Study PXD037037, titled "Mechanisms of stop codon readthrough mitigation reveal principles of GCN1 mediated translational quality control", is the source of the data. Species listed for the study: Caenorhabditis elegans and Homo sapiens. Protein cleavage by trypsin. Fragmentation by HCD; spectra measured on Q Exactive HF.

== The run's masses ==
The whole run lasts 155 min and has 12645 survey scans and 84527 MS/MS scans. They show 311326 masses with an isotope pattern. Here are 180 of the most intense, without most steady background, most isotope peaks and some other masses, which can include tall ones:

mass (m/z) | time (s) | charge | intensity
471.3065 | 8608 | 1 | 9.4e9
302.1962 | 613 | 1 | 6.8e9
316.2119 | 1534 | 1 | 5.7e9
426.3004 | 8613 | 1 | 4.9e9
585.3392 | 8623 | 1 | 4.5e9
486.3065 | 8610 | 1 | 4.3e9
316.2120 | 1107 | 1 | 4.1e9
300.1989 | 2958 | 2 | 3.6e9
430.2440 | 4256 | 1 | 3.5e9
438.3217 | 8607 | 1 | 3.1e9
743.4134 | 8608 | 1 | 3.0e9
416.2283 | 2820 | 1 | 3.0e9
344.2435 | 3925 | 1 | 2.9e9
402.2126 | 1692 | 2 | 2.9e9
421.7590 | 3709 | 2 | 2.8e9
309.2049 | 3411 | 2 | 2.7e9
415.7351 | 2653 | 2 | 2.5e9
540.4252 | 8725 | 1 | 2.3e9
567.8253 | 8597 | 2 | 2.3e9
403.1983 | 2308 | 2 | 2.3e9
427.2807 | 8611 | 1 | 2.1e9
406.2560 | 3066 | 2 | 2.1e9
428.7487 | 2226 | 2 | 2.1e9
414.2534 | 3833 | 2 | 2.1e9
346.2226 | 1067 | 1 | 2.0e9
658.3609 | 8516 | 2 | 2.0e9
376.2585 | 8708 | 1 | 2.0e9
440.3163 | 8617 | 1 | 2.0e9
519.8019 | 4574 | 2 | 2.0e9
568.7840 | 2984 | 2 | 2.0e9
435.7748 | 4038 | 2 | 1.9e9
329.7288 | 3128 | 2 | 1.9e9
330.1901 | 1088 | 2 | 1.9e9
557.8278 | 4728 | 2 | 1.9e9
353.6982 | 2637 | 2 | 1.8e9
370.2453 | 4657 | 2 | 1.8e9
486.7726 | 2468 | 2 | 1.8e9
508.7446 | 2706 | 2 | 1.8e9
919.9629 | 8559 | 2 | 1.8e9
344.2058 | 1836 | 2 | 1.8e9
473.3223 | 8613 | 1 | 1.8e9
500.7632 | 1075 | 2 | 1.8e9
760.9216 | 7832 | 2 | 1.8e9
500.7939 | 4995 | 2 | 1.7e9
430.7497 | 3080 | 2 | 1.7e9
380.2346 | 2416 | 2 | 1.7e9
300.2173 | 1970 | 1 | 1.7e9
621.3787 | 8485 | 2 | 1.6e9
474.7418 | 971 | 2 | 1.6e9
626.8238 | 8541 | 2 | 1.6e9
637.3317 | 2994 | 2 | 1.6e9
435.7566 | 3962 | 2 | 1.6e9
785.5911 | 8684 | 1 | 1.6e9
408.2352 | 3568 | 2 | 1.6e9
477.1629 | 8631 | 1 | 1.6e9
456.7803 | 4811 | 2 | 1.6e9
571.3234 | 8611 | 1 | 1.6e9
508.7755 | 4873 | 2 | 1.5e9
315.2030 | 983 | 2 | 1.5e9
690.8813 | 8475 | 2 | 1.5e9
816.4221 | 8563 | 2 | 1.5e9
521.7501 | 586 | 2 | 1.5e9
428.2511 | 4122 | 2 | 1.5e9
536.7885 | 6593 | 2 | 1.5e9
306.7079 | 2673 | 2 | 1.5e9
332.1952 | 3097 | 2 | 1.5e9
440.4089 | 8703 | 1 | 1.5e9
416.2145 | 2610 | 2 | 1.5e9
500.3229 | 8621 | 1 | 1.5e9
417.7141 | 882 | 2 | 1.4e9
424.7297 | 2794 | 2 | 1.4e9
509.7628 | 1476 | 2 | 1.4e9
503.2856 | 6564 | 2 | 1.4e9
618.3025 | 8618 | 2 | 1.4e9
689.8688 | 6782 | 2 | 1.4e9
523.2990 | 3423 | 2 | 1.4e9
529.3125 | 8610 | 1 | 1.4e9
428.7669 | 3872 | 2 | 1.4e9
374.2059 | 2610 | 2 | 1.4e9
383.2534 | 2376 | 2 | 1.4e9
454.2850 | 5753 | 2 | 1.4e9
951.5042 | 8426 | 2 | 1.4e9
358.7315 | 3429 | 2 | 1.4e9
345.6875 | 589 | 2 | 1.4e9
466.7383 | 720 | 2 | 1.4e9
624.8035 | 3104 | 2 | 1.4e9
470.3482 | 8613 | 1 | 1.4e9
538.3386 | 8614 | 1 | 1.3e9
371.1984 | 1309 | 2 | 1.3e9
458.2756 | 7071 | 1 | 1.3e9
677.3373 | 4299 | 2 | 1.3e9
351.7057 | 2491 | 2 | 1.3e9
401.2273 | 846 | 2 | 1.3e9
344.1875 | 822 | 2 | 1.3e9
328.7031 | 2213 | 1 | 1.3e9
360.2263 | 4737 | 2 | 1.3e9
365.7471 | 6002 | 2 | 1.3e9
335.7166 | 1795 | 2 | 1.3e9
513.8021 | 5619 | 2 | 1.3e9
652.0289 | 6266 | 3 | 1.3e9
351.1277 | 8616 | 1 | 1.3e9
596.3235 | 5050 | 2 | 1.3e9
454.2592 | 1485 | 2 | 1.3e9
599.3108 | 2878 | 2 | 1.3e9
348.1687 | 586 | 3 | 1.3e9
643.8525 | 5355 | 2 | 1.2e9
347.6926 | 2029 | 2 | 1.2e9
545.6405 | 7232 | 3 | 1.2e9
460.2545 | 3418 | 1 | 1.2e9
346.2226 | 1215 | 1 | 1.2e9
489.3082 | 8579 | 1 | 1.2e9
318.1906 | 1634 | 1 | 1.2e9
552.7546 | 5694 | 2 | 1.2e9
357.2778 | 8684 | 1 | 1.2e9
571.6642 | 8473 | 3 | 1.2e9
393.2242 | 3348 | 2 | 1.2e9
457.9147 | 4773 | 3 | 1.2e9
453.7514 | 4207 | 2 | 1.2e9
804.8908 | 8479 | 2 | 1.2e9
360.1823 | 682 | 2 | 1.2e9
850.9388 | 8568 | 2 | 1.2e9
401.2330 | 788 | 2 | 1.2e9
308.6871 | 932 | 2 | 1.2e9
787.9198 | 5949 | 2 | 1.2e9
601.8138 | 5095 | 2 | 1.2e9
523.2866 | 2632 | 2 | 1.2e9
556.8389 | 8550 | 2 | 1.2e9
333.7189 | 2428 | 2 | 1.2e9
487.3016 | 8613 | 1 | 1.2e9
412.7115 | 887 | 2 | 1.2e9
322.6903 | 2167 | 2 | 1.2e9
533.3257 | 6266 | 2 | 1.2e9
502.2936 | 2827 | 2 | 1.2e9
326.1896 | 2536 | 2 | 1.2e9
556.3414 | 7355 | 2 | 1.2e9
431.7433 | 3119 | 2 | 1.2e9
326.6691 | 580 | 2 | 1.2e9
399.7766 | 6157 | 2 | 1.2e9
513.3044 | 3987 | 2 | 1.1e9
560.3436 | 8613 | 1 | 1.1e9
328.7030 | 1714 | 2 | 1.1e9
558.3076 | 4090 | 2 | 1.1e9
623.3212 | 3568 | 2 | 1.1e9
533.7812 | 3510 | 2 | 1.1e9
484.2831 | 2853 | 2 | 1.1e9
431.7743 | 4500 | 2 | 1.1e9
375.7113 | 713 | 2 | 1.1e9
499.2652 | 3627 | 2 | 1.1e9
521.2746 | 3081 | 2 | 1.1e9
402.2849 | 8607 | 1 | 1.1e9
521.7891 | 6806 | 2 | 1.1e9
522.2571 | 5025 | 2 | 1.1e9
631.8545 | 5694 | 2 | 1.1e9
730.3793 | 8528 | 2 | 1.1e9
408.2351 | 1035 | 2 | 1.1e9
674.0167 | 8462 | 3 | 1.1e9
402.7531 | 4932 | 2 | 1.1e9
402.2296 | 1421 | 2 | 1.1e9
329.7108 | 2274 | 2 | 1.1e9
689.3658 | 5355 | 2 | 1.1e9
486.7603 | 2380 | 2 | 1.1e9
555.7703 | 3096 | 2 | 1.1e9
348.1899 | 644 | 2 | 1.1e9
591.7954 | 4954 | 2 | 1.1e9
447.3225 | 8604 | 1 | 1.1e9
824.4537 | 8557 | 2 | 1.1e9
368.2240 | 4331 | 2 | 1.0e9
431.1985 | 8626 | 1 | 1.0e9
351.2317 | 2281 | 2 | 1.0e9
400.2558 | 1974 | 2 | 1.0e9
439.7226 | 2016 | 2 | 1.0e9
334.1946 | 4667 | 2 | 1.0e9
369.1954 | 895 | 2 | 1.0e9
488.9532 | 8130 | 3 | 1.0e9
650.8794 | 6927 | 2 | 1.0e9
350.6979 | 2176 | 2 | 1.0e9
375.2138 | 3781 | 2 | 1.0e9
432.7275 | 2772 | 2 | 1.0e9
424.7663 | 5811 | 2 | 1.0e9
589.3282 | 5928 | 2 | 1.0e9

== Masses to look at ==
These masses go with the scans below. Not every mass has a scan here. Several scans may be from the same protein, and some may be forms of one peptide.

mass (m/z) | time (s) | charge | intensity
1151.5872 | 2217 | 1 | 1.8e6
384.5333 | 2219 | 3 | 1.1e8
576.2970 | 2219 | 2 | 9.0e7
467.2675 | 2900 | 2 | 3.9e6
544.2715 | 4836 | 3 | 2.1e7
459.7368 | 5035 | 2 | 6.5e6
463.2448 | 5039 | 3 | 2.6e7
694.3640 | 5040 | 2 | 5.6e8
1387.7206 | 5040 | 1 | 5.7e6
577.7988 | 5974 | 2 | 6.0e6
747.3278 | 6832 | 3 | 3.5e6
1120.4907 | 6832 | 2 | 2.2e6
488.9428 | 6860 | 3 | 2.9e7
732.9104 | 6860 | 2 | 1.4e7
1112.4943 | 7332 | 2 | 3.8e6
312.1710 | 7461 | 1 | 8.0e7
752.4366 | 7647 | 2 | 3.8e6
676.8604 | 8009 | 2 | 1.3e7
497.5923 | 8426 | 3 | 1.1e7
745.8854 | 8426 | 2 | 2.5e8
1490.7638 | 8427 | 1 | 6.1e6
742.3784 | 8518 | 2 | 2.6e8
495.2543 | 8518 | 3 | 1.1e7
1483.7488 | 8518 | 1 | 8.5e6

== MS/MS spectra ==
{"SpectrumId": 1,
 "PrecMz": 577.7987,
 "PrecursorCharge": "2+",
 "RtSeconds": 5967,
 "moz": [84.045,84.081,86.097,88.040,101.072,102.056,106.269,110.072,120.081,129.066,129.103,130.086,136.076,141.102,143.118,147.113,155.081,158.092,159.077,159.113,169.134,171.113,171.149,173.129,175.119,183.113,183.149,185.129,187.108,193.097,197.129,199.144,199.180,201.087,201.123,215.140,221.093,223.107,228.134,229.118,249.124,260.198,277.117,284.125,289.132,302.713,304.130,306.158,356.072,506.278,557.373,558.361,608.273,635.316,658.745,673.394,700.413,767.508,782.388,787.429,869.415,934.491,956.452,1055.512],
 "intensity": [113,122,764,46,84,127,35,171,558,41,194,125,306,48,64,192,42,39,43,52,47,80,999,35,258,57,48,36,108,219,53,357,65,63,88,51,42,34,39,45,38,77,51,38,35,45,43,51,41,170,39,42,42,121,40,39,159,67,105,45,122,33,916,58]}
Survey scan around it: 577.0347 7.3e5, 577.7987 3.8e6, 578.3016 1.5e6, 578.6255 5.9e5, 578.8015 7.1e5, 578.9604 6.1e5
Likeliest peptide: VVSSFESIMR [secure, 99%]
Assigned peaks:
84.045	imm. E-H2O
86.097	imm. L/I
102.056	imm. E
120.081	imm. F
158.092	y1-NH3
159.113	internal VS-CO
171.149	a2
173.129	internal SI-CO
175.119	y1
183.113	internal SI-H2O
187.108	internal VS
199.144	b2
201.123	internal SI
249.124	internal FE-CO
277.117	internal FE
289.132	y2-NH3
306.158	y2
506.278	y4
635.316	y5
782.388	y6
869.415	y7
956.452	y8
1055.512	y9

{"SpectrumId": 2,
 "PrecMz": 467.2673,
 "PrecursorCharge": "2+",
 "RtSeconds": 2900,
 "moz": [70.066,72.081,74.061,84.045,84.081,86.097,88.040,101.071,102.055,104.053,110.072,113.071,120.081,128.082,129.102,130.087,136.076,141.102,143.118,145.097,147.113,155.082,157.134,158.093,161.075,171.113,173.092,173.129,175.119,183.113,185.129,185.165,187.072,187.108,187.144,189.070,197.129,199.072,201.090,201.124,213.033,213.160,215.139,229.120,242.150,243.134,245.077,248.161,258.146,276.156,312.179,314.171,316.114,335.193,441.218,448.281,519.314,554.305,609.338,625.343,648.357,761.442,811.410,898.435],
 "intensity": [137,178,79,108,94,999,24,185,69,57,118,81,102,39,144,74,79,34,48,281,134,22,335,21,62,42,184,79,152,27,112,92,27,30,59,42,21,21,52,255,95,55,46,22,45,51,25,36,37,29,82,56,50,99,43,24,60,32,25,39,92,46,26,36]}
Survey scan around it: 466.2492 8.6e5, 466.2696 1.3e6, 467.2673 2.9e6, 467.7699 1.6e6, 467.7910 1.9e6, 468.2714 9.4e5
Likeliest peptide: TAIEAISTK [secure, 99%]
Assigned peaks:
74.061	a1
84.045	imm. E-H2O
84.081	imm. K-NH3
86.097	imm. L/I
102.055	imm. E
129.102	y1-H2O
130.087	y1-NH3
145.097	a2
147.113	y1
155.082	b2-H2O
173.092	b2
248.161	y2
314.171	internal AIE
335.193	y3
448.281	y4
519.314	y5
648.357	y6
761.442	y7

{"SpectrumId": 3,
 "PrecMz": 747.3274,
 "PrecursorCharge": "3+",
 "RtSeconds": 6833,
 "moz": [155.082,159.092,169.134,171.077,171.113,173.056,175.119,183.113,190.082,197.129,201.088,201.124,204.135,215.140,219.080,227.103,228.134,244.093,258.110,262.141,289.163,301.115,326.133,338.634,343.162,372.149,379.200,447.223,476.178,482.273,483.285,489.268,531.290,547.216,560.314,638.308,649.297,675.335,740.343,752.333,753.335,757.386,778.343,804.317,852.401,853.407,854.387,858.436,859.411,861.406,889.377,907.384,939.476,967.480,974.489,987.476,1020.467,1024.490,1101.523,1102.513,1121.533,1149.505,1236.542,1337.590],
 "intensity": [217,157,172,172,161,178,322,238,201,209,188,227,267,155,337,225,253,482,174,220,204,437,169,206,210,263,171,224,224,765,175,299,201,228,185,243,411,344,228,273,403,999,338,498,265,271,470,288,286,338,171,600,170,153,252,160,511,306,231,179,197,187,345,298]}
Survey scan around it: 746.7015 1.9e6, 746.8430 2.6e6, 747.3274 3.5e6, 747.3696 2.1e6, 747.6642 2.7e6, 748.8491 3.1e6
Likeliest peptide: M[Oxidation]AGEAAEQVTSEIEEC[Carbamidomethyl]GGLDK [secure, 99%]
Assigned peaks:
155.082	b2-CH4SO
219.080	b2
228.134	internal GGL
258.110	internal AGE
262.141	y2
343.162	internal GGLD
476.178	b5
489.268	y5
547.216	b6
649.297	y6
778.343	y7
804.317	b8
889.377	y8-H2O
907.384	y8
1020.467	y9
1149.505	y10
1236.542	y11
1337.590	y12

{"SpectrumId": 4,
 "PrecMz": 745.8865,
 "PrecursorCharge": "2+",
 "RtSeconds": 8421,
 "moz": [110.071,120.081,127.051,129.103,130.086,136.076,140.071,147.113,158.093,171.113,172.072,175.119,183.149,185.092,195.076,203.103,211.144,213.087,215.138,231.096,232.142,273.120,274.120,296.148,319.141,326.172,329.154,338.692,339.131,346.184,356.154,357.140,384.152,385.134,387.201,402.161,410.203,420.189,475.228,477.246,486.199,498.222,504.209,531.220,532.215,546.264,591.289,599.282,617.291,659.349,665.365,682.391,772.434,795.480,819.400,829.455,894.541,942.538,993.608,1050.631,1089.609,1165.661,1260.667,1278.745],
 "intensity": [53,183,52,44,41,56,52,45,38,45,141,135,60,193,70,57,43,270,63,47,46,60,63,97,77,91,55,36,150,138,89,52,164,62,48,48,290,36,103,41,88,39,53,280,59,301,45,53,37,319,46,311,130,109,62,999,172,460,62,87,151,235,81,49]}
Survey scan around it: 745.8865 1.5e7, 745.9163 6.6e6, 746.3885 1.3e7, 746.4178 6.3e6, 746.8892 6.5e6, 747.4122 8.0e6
Likeliest peptide: ETGNFLGLLAENGR [secure, 99%]
Assigned peaks:
120.081	imm. F
158.093	y1-NH3
171.113	internal LG
172.072	internal GN
175.119	y1
203.103	a2
213.087	b2-H2O
231.096	b2
232.142	y2
273.120	internal TGN
319.141	internal GNF
329.154	y3-NH3
346.184	y3
384.152	b4-H2O
385.134	b4-NH3
402.161	b4
420.189	internal TGNF
475.228	y4
531.220	b5-H2O
546.264	y5
659.349	y6
772.434	y7
829.455	y8
942.538	y9
1089.609	y10
1260.667	y12
Looks chimeric with: DPLNGVVLPPALER [z=2] - b3 326.172, y6 682.391, y8 894.541, y9 993.608, y10 1050.631

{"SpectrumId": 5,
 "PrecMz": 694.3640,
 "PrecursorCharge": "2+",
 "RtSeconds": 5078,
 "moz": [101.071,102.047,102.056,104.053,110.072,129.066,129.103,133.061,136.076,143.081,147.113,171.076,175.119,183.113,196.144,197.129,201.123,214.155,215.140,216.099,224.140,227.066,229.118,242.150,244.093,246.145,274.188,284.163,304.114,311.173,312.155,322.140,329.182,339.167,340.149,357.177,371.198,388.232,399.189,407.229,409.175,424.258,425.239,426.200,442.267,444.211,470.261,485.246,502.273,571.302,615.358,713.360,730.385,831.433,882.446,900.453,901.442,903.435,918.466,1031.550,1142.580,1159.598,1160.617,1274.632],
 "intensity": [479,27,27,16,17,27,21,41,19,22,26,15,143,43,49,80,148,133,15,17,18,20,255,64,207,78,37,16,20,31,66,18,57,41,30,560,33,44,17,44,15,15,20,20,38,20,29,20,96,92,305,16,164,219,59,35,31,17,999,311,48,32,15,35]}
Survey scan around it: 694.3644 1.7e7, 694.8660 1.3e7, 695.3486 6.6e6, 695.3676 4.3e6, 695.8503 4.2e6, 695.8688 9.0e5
Likeliest peptide: LDQISTDLNNVR [secure, 99%]
Assigned peaks:
101.071	imm. Q
175.119	y1
201.123	a2
214.155	internal QI-CO
216.099	internal DQ-CO
229.118	b2
242.150	internal QI
244.093	internal DQ
274.188	y2
304.114	internal STD
329.182	a3
339.167	b3-H2O
340.149	b3-NH3
357.177	b3
388.232	y3
442.267	a4
444.211	internal DQIS
470.261	b4
485.246	y4-NH3
502.273	y4
571.302	y10-H2O^2+
615.358	y5
713.360	y6-NH3
730.385	y6
831.433	y7
900.453	y8-H2O
901.442	y8-NH3
918.466	y8
1031.550	y9
1142.580	y10-NH3
1159.598	y10
1274.632	y11

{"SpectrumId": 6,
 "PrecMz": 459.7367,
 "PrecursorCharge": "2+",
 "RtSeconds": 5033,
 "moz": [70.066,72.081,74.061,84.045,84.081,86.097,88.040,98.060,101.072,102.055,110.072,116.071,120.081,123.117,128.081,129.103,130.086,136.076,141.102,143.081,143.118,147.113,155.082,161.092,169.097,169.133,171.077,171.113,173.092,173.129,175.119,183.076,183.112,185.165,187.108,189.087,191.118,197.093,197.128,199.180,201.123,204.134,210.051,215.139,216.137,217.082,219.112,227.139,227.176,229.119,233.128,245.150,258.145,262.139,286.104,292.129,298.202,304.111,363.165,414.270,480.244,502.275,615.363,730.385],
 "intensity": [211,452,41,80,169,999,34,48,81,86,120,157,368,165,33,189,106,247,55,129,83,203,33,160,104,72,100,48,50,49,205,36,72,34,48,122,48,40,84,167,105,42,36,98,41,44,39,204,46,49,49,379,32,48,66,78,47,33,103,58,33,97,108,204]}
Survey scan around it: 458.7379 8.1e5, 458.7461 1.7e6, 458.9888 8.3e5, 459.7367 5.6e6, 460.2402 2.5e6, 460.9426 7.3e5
Relative to scan 5, this peptide measures about 469.25 Da lighter. Recurring here: that scan's y1, y4, y5 and y6.
Likeliest peptide: STDLNNVR [probable, 90%]
Assigned peaks:
72.081	imm. V
74.061	imm. T
86.097	imm. L/I
88.040	imm. D
161.092	a2
171.077	b2-H2O
175.119	y1
189.087	b2
286.104	b3-H2O
304.111	b3
502.275	y4
615.363	y5
730.385	y6

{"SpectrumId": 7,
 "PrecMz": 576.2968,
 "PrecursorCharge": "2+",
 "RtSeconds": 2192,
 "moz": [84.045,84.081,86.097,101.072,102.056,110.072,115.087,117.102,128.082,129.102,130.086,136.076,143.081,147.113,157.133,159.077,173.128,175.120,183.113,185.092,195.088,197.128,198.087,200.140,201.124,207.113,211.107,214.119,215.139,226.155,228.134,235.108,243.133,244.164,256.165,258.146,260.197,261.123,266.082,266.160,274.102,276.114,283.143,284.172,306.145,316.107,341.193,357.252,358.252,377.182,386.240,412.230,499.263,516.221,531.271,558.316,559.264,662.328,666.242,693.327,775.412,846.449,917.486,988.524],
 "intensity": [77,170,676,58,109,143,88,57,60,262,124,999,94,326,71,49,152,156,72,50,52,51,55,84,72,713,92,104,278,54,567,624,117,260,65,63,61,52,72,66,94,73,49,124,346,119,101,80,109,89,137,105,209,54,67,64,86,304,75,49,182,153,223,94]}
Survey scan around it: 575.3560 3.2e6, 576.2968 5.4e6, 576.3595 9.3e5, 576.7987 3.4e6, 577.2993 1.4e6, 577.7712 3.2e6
Likeliest peptide: YAAALYSAGHK [secure, 99%]
Assigned peaks:
84.081	imm. K-NH3
86.097	imm. L/I
110.072	imm. H
115.087	internal AA-CO
129.102	y1-H2O
130.086	y1-NH3
136.076	imm. Y
143.081	internal AA
147.113	y1
159.077	internal SA
195.088	internal GH
207.113	a2
214.119	internal AAA
235.108	b2
256.165	internal AAL
266.160	y2-H2O
284.172	y2
306.145	b3
341.193	y3
377.182	b4
412.230	y4
499.263	y5
662.328	y6
775.412	y7
846.449	y8
917.486	y9
988.524	y10

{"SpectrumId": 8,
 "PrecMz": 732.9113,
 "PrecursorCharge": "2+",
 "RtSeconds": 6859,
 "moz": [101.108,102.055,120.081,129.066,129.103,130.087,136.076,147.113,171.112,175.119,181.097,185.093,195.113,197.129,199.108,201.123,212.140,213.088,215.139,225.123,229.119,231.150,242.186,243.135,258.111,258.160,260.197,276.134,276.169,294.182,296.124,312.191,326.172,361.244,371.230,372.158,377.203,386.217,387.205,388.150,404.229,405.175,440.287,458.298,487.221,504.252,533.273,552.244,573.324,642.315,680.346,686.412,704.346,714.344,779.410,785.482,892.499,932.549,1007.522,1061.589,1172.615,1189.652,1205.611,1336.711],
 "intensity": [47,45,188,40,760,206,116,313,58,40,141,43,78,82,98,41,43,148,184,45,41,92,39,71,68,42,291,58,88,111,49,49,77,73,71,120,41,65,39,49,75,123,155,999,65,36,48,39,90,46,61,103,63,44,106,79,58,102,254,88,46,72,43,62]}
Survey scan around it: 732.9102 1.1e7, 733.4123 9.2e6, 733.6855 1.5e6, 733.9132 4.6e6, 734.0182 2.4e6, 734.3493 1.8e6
Likeliest peptide: KFQEFVLDPTLK [secure, 99%]
Assigned peaks:
101.108	a1
102.055	imm. E
120.081	imm. F
129.103	y1-H2O
130.087	y1-NH3
147.113	y1
171.112	internal PT-CO
181.097	internal PT-H2O
185.093	internal DP-CO
197.129	internal TL-H2O
199.108	internal PT
201.123	internal LD-CO
213.088	internal DP
215.139	internal TL
229.119	internal LD
242.186	y2-H2O
258.160	b2-H2O
260.197	y2
276.134	internal FQ
276.169	b2
294.182	internal PTL-H2O
312.191	internal PTL
326.172	internal LDP
361.244	y3
386.217	b3-H2O
387.205	b3-NH3
404.229	b3
405.175	internal FQE
440.287	y4-H2O
458.298	y4
533.273	b4
552.244	internal FQEF
573.324	y5
680.346	b5
686.412	y6
779.410	b6
785.482	y7
892.499	b7
932.549	y8
1007.522	b8
1061.589	y9
1172.615	y10-NH3
1189.652	y10
1205.611	b10
1336.711	y11

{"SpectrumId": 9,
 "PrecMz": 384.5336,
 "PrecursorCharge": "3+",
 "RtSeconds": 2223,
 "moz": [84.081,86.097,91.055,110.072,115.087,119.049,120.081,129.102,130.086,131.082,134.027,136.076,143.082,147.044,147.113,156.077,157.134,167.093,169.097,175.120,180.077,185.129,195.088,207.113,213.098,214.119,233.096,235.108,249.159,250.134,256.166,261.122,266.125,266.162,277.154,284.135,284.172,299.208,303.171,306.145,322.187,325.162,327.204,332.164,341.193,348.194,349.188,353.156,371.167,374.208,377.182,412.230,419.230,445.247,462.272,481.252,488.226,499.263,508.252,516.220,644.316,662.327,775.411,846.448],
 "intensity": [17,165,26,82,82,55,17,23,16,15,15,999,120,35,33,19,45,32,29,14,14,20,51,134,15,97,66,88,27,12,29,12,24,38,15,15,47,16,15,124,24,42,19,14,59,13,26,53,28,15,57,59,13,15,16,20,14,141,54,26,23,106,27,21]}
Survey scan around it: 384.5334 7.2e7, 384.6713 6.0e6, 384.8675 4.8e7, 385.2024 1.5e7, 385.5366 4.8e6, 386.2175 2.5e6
Same neutral mass as scan 7, at another charge. The peaks in common include scan 7's y1, y2, y3, y4, y5, y6, y7 and y8.
Likeliest peptide: YAAALYSAGHK [secure, 99%]
Assigned peaks:
84.081	imm. K-NH3
86.097	imm. L/I
110.072	imm. H
115.087	internal AA-CO
129.102	y1-H2O
130.086	y1-NH3
136.076	imm. Y
143.082	internal AA
147.113	y1
157.134	internal AL-CO
167.093	internal GH-CO
185.129	internal AL
195.088	internal GH
207.113	a2
214.119	internal AAA
235.108	b2
249.159	internal LY-CO
250.134	y5^2+
256.166	internal AAL
266.125	internal AGH
266.162	y2-H2O
277.154	internal LY
284.172	y2
306.145	b3
327.204	internal AAAL
341.193	y3
348.194	internal ALY
349.188	a4
353.156	internal SAGH
377.182	b4
412.230	y4
419.230	internal AALY
481.252	y5-H2O
499.263	y5
644.316	y6-H2O
662.327	y6
775.411	y7
846.448	y8

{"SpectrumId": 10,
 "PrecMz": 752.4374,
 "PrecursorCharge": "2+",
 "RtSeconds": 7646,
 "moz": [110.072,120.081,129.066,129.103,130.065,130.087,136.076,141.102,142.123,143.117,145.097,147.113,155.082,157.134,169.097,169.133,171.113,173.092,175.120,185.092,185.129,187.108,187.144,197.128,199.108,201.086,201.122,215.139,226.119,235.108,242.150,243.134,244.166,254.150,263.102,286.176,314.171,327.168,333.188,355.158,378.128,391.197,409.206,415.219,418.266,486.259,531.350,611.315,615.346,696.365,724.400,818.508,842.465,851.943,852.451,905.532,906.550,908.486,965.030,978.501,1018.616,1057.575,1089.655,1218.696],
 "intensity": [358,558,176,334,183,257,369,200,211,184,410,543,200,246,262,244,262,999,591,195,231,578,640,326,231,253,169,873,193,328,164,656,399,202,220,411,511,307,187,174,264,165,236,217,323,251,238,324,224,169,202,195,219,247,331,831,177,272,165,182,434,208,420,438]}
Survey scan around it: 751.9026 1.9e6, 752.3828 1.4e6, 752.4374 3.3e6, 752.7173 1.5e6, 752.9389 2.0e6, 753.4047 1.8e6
Relative to scan 2, this peptide measures about 570.34 Da heavier. Recurring here: that scan's b2 and y1. Moved by the same mass: that scan's y2 to 818.508 (y7 here), y3 to 905.532 (y8 here), y4 to 1018.616 (y9 here), y5 to 1089.655 (y10 here), y6 to 1218.696 (y11 here).
Likeliest peptide: TAIEAISTK[Carboxymethyl]LGLTK [favoured, 75%]
Assigned peaks:
129.103	y1-H2O
130.087	y1-NH3
145.097	a2
147.113	y1
155.082	b2-H2O
173.092	b2
286.176	b3
314.171	internal AIE
415.219	b4
418.266	y4
486.259	b5
531.350	y5
818.508	y7
905.532	y8
1018.616	y9
1089.655	y10
1218.696	y11

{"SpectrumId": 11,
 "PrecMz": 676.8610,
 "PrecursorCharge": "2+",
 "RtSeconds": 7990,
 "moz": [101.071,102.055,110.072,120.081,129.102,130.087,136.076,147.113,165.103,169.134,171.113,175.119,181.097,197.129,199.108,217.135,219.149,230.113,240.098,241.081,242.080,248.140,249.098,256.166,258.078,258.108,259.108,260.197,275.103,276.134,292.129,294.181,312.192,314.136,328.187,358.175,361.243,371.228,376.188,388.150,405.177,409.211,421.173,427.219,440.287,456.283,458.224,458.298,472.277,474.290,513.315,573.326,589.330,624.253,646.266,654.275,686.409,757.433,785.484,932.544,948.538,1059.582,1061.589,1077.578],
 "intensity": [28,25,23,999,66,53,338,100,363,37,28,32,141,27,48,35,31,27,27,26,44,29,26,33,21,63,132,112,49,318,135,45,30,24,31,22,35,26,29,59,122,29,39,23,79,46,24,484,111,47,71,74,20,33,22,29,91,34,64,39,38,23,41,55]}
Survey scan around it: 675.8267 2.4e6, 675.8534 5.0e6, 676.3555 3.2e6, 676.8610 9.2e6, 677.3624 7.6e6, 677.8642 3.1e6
Likeliest peptide: unassigned

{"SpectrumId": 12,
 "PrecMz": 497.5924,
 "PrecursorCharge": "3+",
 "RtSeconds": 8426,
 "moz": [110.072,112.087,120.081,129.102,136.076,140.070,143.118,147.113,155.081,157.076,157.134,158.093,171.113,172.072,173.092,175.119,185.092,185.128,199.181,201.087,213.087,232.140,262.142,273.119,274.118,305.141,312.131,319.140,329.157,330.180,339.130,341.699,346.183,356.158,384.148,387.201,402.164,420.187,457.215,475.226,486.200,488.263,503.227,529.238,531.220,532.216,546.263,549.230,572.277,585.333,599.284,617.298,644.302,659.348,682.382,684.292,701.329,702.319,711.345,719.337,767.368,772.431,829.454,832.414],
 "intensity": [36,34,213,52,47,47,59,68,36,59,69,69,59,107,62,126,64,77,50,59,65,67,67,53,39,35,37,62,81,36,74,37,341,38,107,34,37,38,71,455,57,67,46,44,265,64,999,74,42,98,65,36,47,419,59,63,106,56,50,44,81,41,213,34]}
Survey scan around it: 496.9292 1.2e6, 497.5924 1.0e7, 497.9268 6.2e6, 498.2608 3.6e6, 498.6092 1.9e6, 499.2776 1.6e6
The same neutral mass as scan 4, in a different charge state and at about the same time. The peaks in common include that scan's y1, y2, y3, y4, y5, y6, y7 and y8.
Likeliest peptide: ETGNFLGLLAENGR [secure, 99%]
Assigned peaks:
112.087	imm. R-NH3
120.081	imm. F
143.118	internal LG-CO
157.134	internal LA-CO
158.093	y1-NH3
171.113	internal LG
172.072	internal GN
173.092	internal AE-CO
175.119	y1
185.128	internal LA
201.087	internal AE
213.087	b2-H2O
232.140	y2
273.119	internal TGN
319.140	internal GNF
329.157	y3-NH3
330.180	y6^2+
346.183	y3
384.148	b4-H2O
402.164	b4
420.187	internal TGNF
457.215	y4-H2O
475.226	y4
529.238	y5-NH3
531.220	b5-H2O
546.263	y5
549.230	b5
644.302	b6-H2O
659.348	y6
701.329	b7-H2O
719.337	b7
772.431	y7
829.454	y8
832.414	b8

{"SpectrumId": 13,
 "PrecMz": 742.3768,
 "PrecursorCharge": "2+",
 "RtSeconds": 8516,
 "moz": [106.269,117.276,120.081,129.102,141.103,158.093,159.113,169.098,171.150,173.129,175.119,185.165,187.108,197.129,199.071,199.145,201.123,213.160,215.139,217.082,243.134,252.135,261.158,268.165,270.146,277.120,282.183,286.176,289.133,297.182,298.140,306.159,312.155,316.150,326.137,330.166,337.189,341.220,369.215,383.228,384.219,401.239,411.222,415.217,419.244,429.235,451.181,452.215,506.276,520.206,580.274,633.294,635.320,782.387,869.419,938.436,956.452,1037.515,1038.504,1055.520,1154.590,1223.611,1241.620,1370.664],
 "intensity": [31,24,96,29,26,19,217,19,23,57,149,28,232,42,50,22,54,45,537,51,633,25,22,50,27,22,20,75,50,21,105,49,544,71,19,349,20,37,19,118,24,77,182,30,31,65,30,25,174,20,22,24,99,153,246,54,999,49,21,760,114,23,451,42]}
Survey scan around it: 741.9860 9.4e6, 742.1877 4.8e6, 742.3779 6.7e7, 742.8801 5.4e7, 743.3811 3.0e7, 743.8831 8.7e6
Relative to scan 1, this peptide measures about 329.16 Da heavier. Shared peaks include that scan's y1, y2, y4, y5, y6, y7, y8 and y9.
Likeliest peptide: LESVVSSFESIMR [secure, 99%]
Assigned peaks:
120.081	imm. F
158.093	y1-NH3
159.113	internal SV-CO
169.098	internal SV-H2O
171.150	internal VV-CO
173.129	internal SI-CO
175.119	y1
187.108	internal SV
199.071	internal ES-H2O
199.145	internal VV
201.123	internal SI
215.139	a2
217.082	internal ES
243.134	b2
268.165	internal SVV-H2O
277.120	internal FE
286.176	internal SVV
289.133	y2-NH3
298.140	internal ESV-H2O
306.159	y2
312.155	b3-H2O
316.150	internal ESV
330.166	b3
401.239	a4
411.222	b4-H2O
415.217	internal ESVV
419.244	y3
429.235	b4
451.181	internal SSFE
506.276	y4
635.320	y5
782.387	y6
869.419	y7
938.436	y8-H2O
956.452	y8
1037.515	y9-H2O
1055.520	y9
1154.590	y10
1223.611	y11-H2O
1241.620	y11
1370.664	y12

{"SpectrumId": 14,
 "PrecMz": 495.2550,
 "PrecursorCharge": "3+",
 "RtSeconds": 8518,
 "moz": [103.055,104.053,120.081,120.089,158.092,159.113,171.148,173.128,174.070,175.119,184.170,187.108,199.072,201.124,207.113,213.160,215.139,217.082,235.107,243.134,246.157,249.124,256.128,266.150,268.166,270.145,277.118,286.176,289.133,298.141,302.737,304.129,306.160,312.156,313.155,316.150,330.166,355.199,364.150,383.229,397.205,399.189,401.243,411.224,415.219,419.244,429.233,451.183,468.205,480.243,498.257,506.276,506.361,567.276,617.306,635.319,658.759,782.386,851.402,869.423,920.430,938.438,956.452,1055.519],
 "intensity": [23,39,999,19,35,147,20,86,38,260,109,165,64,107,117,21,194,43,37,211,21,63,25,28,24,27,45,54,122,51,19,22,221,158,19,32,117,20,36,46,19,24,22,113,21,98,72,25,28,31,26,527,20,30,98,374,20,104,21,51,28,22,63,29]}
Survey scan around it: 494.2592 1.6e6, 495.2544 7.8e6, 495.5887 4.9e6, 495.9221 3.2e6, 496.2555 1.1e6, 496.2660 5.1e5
The same neutral mass as scan 13, at another charge and at about the same time. Shared peaks include that scan's y2, y3, y4, y5, y6, y7, y8 and y9.
Likeliest peptide: LESVVSSFESIMR [secure, 99%]
Assigned peaks:
104.053	imm. M
120.081	imm. F
158.092	y1-NH3
159.113	internal SV-CO
173.128	internal SI-CO
175.119	y1
187.108	internal SV
199.072	internal ES-H2O
201.124	internal SI
207.113	internal SF-CO
215.139	a2
217.082	internal ES
235.107	internal SF
243.134	b2
249.124	internal FE-CO
268.166	internal SVV-H2O
277.118	internal FE
286.176	internal SVV
289.133	y2-NH3
298.141	internal ESV-H2O
306.160	y2
312.156	b3-H2O
316.150	internal ESV
330.166	b3
364.150	internal SFE
401.243	a4
411.224	b4-H2O
415.219	internal ESVV
419.244	y3
429.233	b4
451.183	internal SSFE
506.276	y4
617.306	y5-H2O
635.319	y5
782.386	y6
851.402	y7-H2O
869.423	y7
938.438	y8-H2O
956.452	y8
1055.519	y9

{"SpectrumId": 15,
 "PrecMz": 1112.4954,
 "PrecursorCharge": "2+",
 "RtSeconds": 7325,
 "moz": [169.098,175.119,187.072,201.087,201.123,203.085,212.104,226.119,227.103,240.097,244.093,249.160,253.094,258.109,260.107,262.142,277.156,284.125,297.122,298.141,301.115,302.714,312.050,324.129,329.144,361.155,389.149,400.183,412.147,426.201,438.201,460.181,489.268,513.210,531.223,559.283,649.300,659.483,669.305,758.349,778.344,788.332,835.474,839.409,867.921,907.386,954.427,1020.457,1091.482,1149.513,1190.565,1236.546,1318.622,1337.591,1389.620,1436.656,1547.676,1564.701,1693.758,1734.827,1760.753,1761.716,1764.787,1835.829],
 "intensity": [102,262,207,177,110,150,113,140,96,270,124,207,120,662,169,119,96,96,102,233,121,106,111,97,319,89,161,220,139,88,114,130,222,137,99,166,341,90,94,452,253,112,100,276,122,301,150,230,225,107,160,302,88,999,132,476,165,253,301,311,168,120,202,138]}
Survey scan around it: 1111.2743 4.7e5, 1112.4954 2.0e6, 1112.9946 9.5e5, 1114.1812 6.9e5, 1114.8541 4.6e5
Against scan 3, this peptide measures about 15.98 Da lighter. The peaks in common include that scan's y5, y6, y7, y8, y9, y10, y11 and y12. Moved by the same mass: that scan's b6 to 531.223, b8 to 788.332.
Likeliest peptide: MAGEAAEQVTSEIEEC[Carbamidomethyl]GGLDK [secure, 99%]
Assigned peaks:
187.072	internal GE
201.087	internal EA
201.123	internal VT
203.085	b2
240.097	internal EQ-H2O
258.109	internal EQ
260.107	b3
262.142	y2
329.144	internal AEQ
361.155	a4
389.149	b4
400.183	internal AAEQ
460.181	b5
489.268	y5
513.210	b6-H2O
531.223	b6
649.300	y6
669.305	y12^2+
778.344	y7
788.332	b8
907.386	y8
1020.457	y9
1149.513	y10
1236.546	y11
1337.591	y12
1436.656	y13
1547.676	y14-NH3
1564.701	y14
1693.758	y15
1764.787	y16
1835.829	y17

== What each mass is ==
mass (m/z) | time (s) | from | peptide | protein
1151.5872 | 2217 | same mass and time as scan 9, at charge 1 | YAAALYSAGHK | atp-3
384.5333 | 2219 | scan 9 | YAAALYSAGHK | atp-3
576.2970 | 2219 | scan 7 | YAAALYSAGHK | atp-3
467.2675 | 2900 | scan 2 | TAIEAISTK | atp-3
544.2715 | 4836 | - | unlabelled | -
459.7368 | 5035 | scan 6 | STDLNNVR | atp-3
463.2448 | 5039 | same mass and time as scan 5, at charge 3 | LDQISTDLNNVR | atp-3
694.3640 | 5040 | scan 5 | LDQISTDLNNVR | atp-3
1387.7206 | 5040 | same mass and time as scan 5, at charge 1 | LDQISTDLNNVR | atp-3
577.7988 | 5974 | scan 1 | VVSSFESIMR | atp-3
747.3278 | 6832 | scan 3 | M[Oxidation]AGEAAEQVTSEIEEC[Carbamidomethyl]GGLDK | ima-3
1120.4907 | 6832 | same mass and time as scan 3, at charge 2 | M[Oxidation]AGEAAEQVTSEIEEC[Carbamidomethyl]GGLDK | ima-3
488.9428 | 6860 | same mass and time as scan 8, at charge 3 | KFQEFVLDPTLK | atp-3
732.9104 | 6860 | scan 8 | KFQEFVLDPTLK | atp-3
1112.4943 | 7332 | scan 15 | MAGEAAEQVTSEIEEC[Carbamidomethyl]GGLDK | ima-3
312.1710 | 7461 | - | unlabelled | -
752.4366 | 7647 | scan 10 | TAIEAISTK[Carboxymethyl]LGLTK (uncertain) | atp-3, if the peptide is right
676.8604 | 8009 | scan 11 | unlabelled | -
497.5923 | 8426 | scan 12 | ETGNFLGLLAENGR | atp-3
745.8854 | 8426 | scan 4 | ETGNFLGLLAENGR | atp-3
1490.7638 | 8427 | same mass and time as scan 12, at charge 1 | ETGNFLGLLAENGR | atp-3
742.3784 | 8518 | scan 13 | LESVVSSFESIMR | atp-3
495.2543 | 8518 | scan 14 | LESVVSSFESIMR | atp-3
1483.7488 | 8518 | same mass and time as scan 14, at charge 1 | LESVVSSFESIMR | atp-3

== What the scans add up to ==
- Scans 1, 2, 4, 5, 6, 7, 8, 9, 12, 13 and 14: 8 peptides of Oligomycin sensitivity conferral protein (atp-3, Q7JNG1). These scans cover residues 55-65, 69-80, 88-99, 105-113, 119-132 and 136-148 of its 228 residues. Scan 10 may belong here too.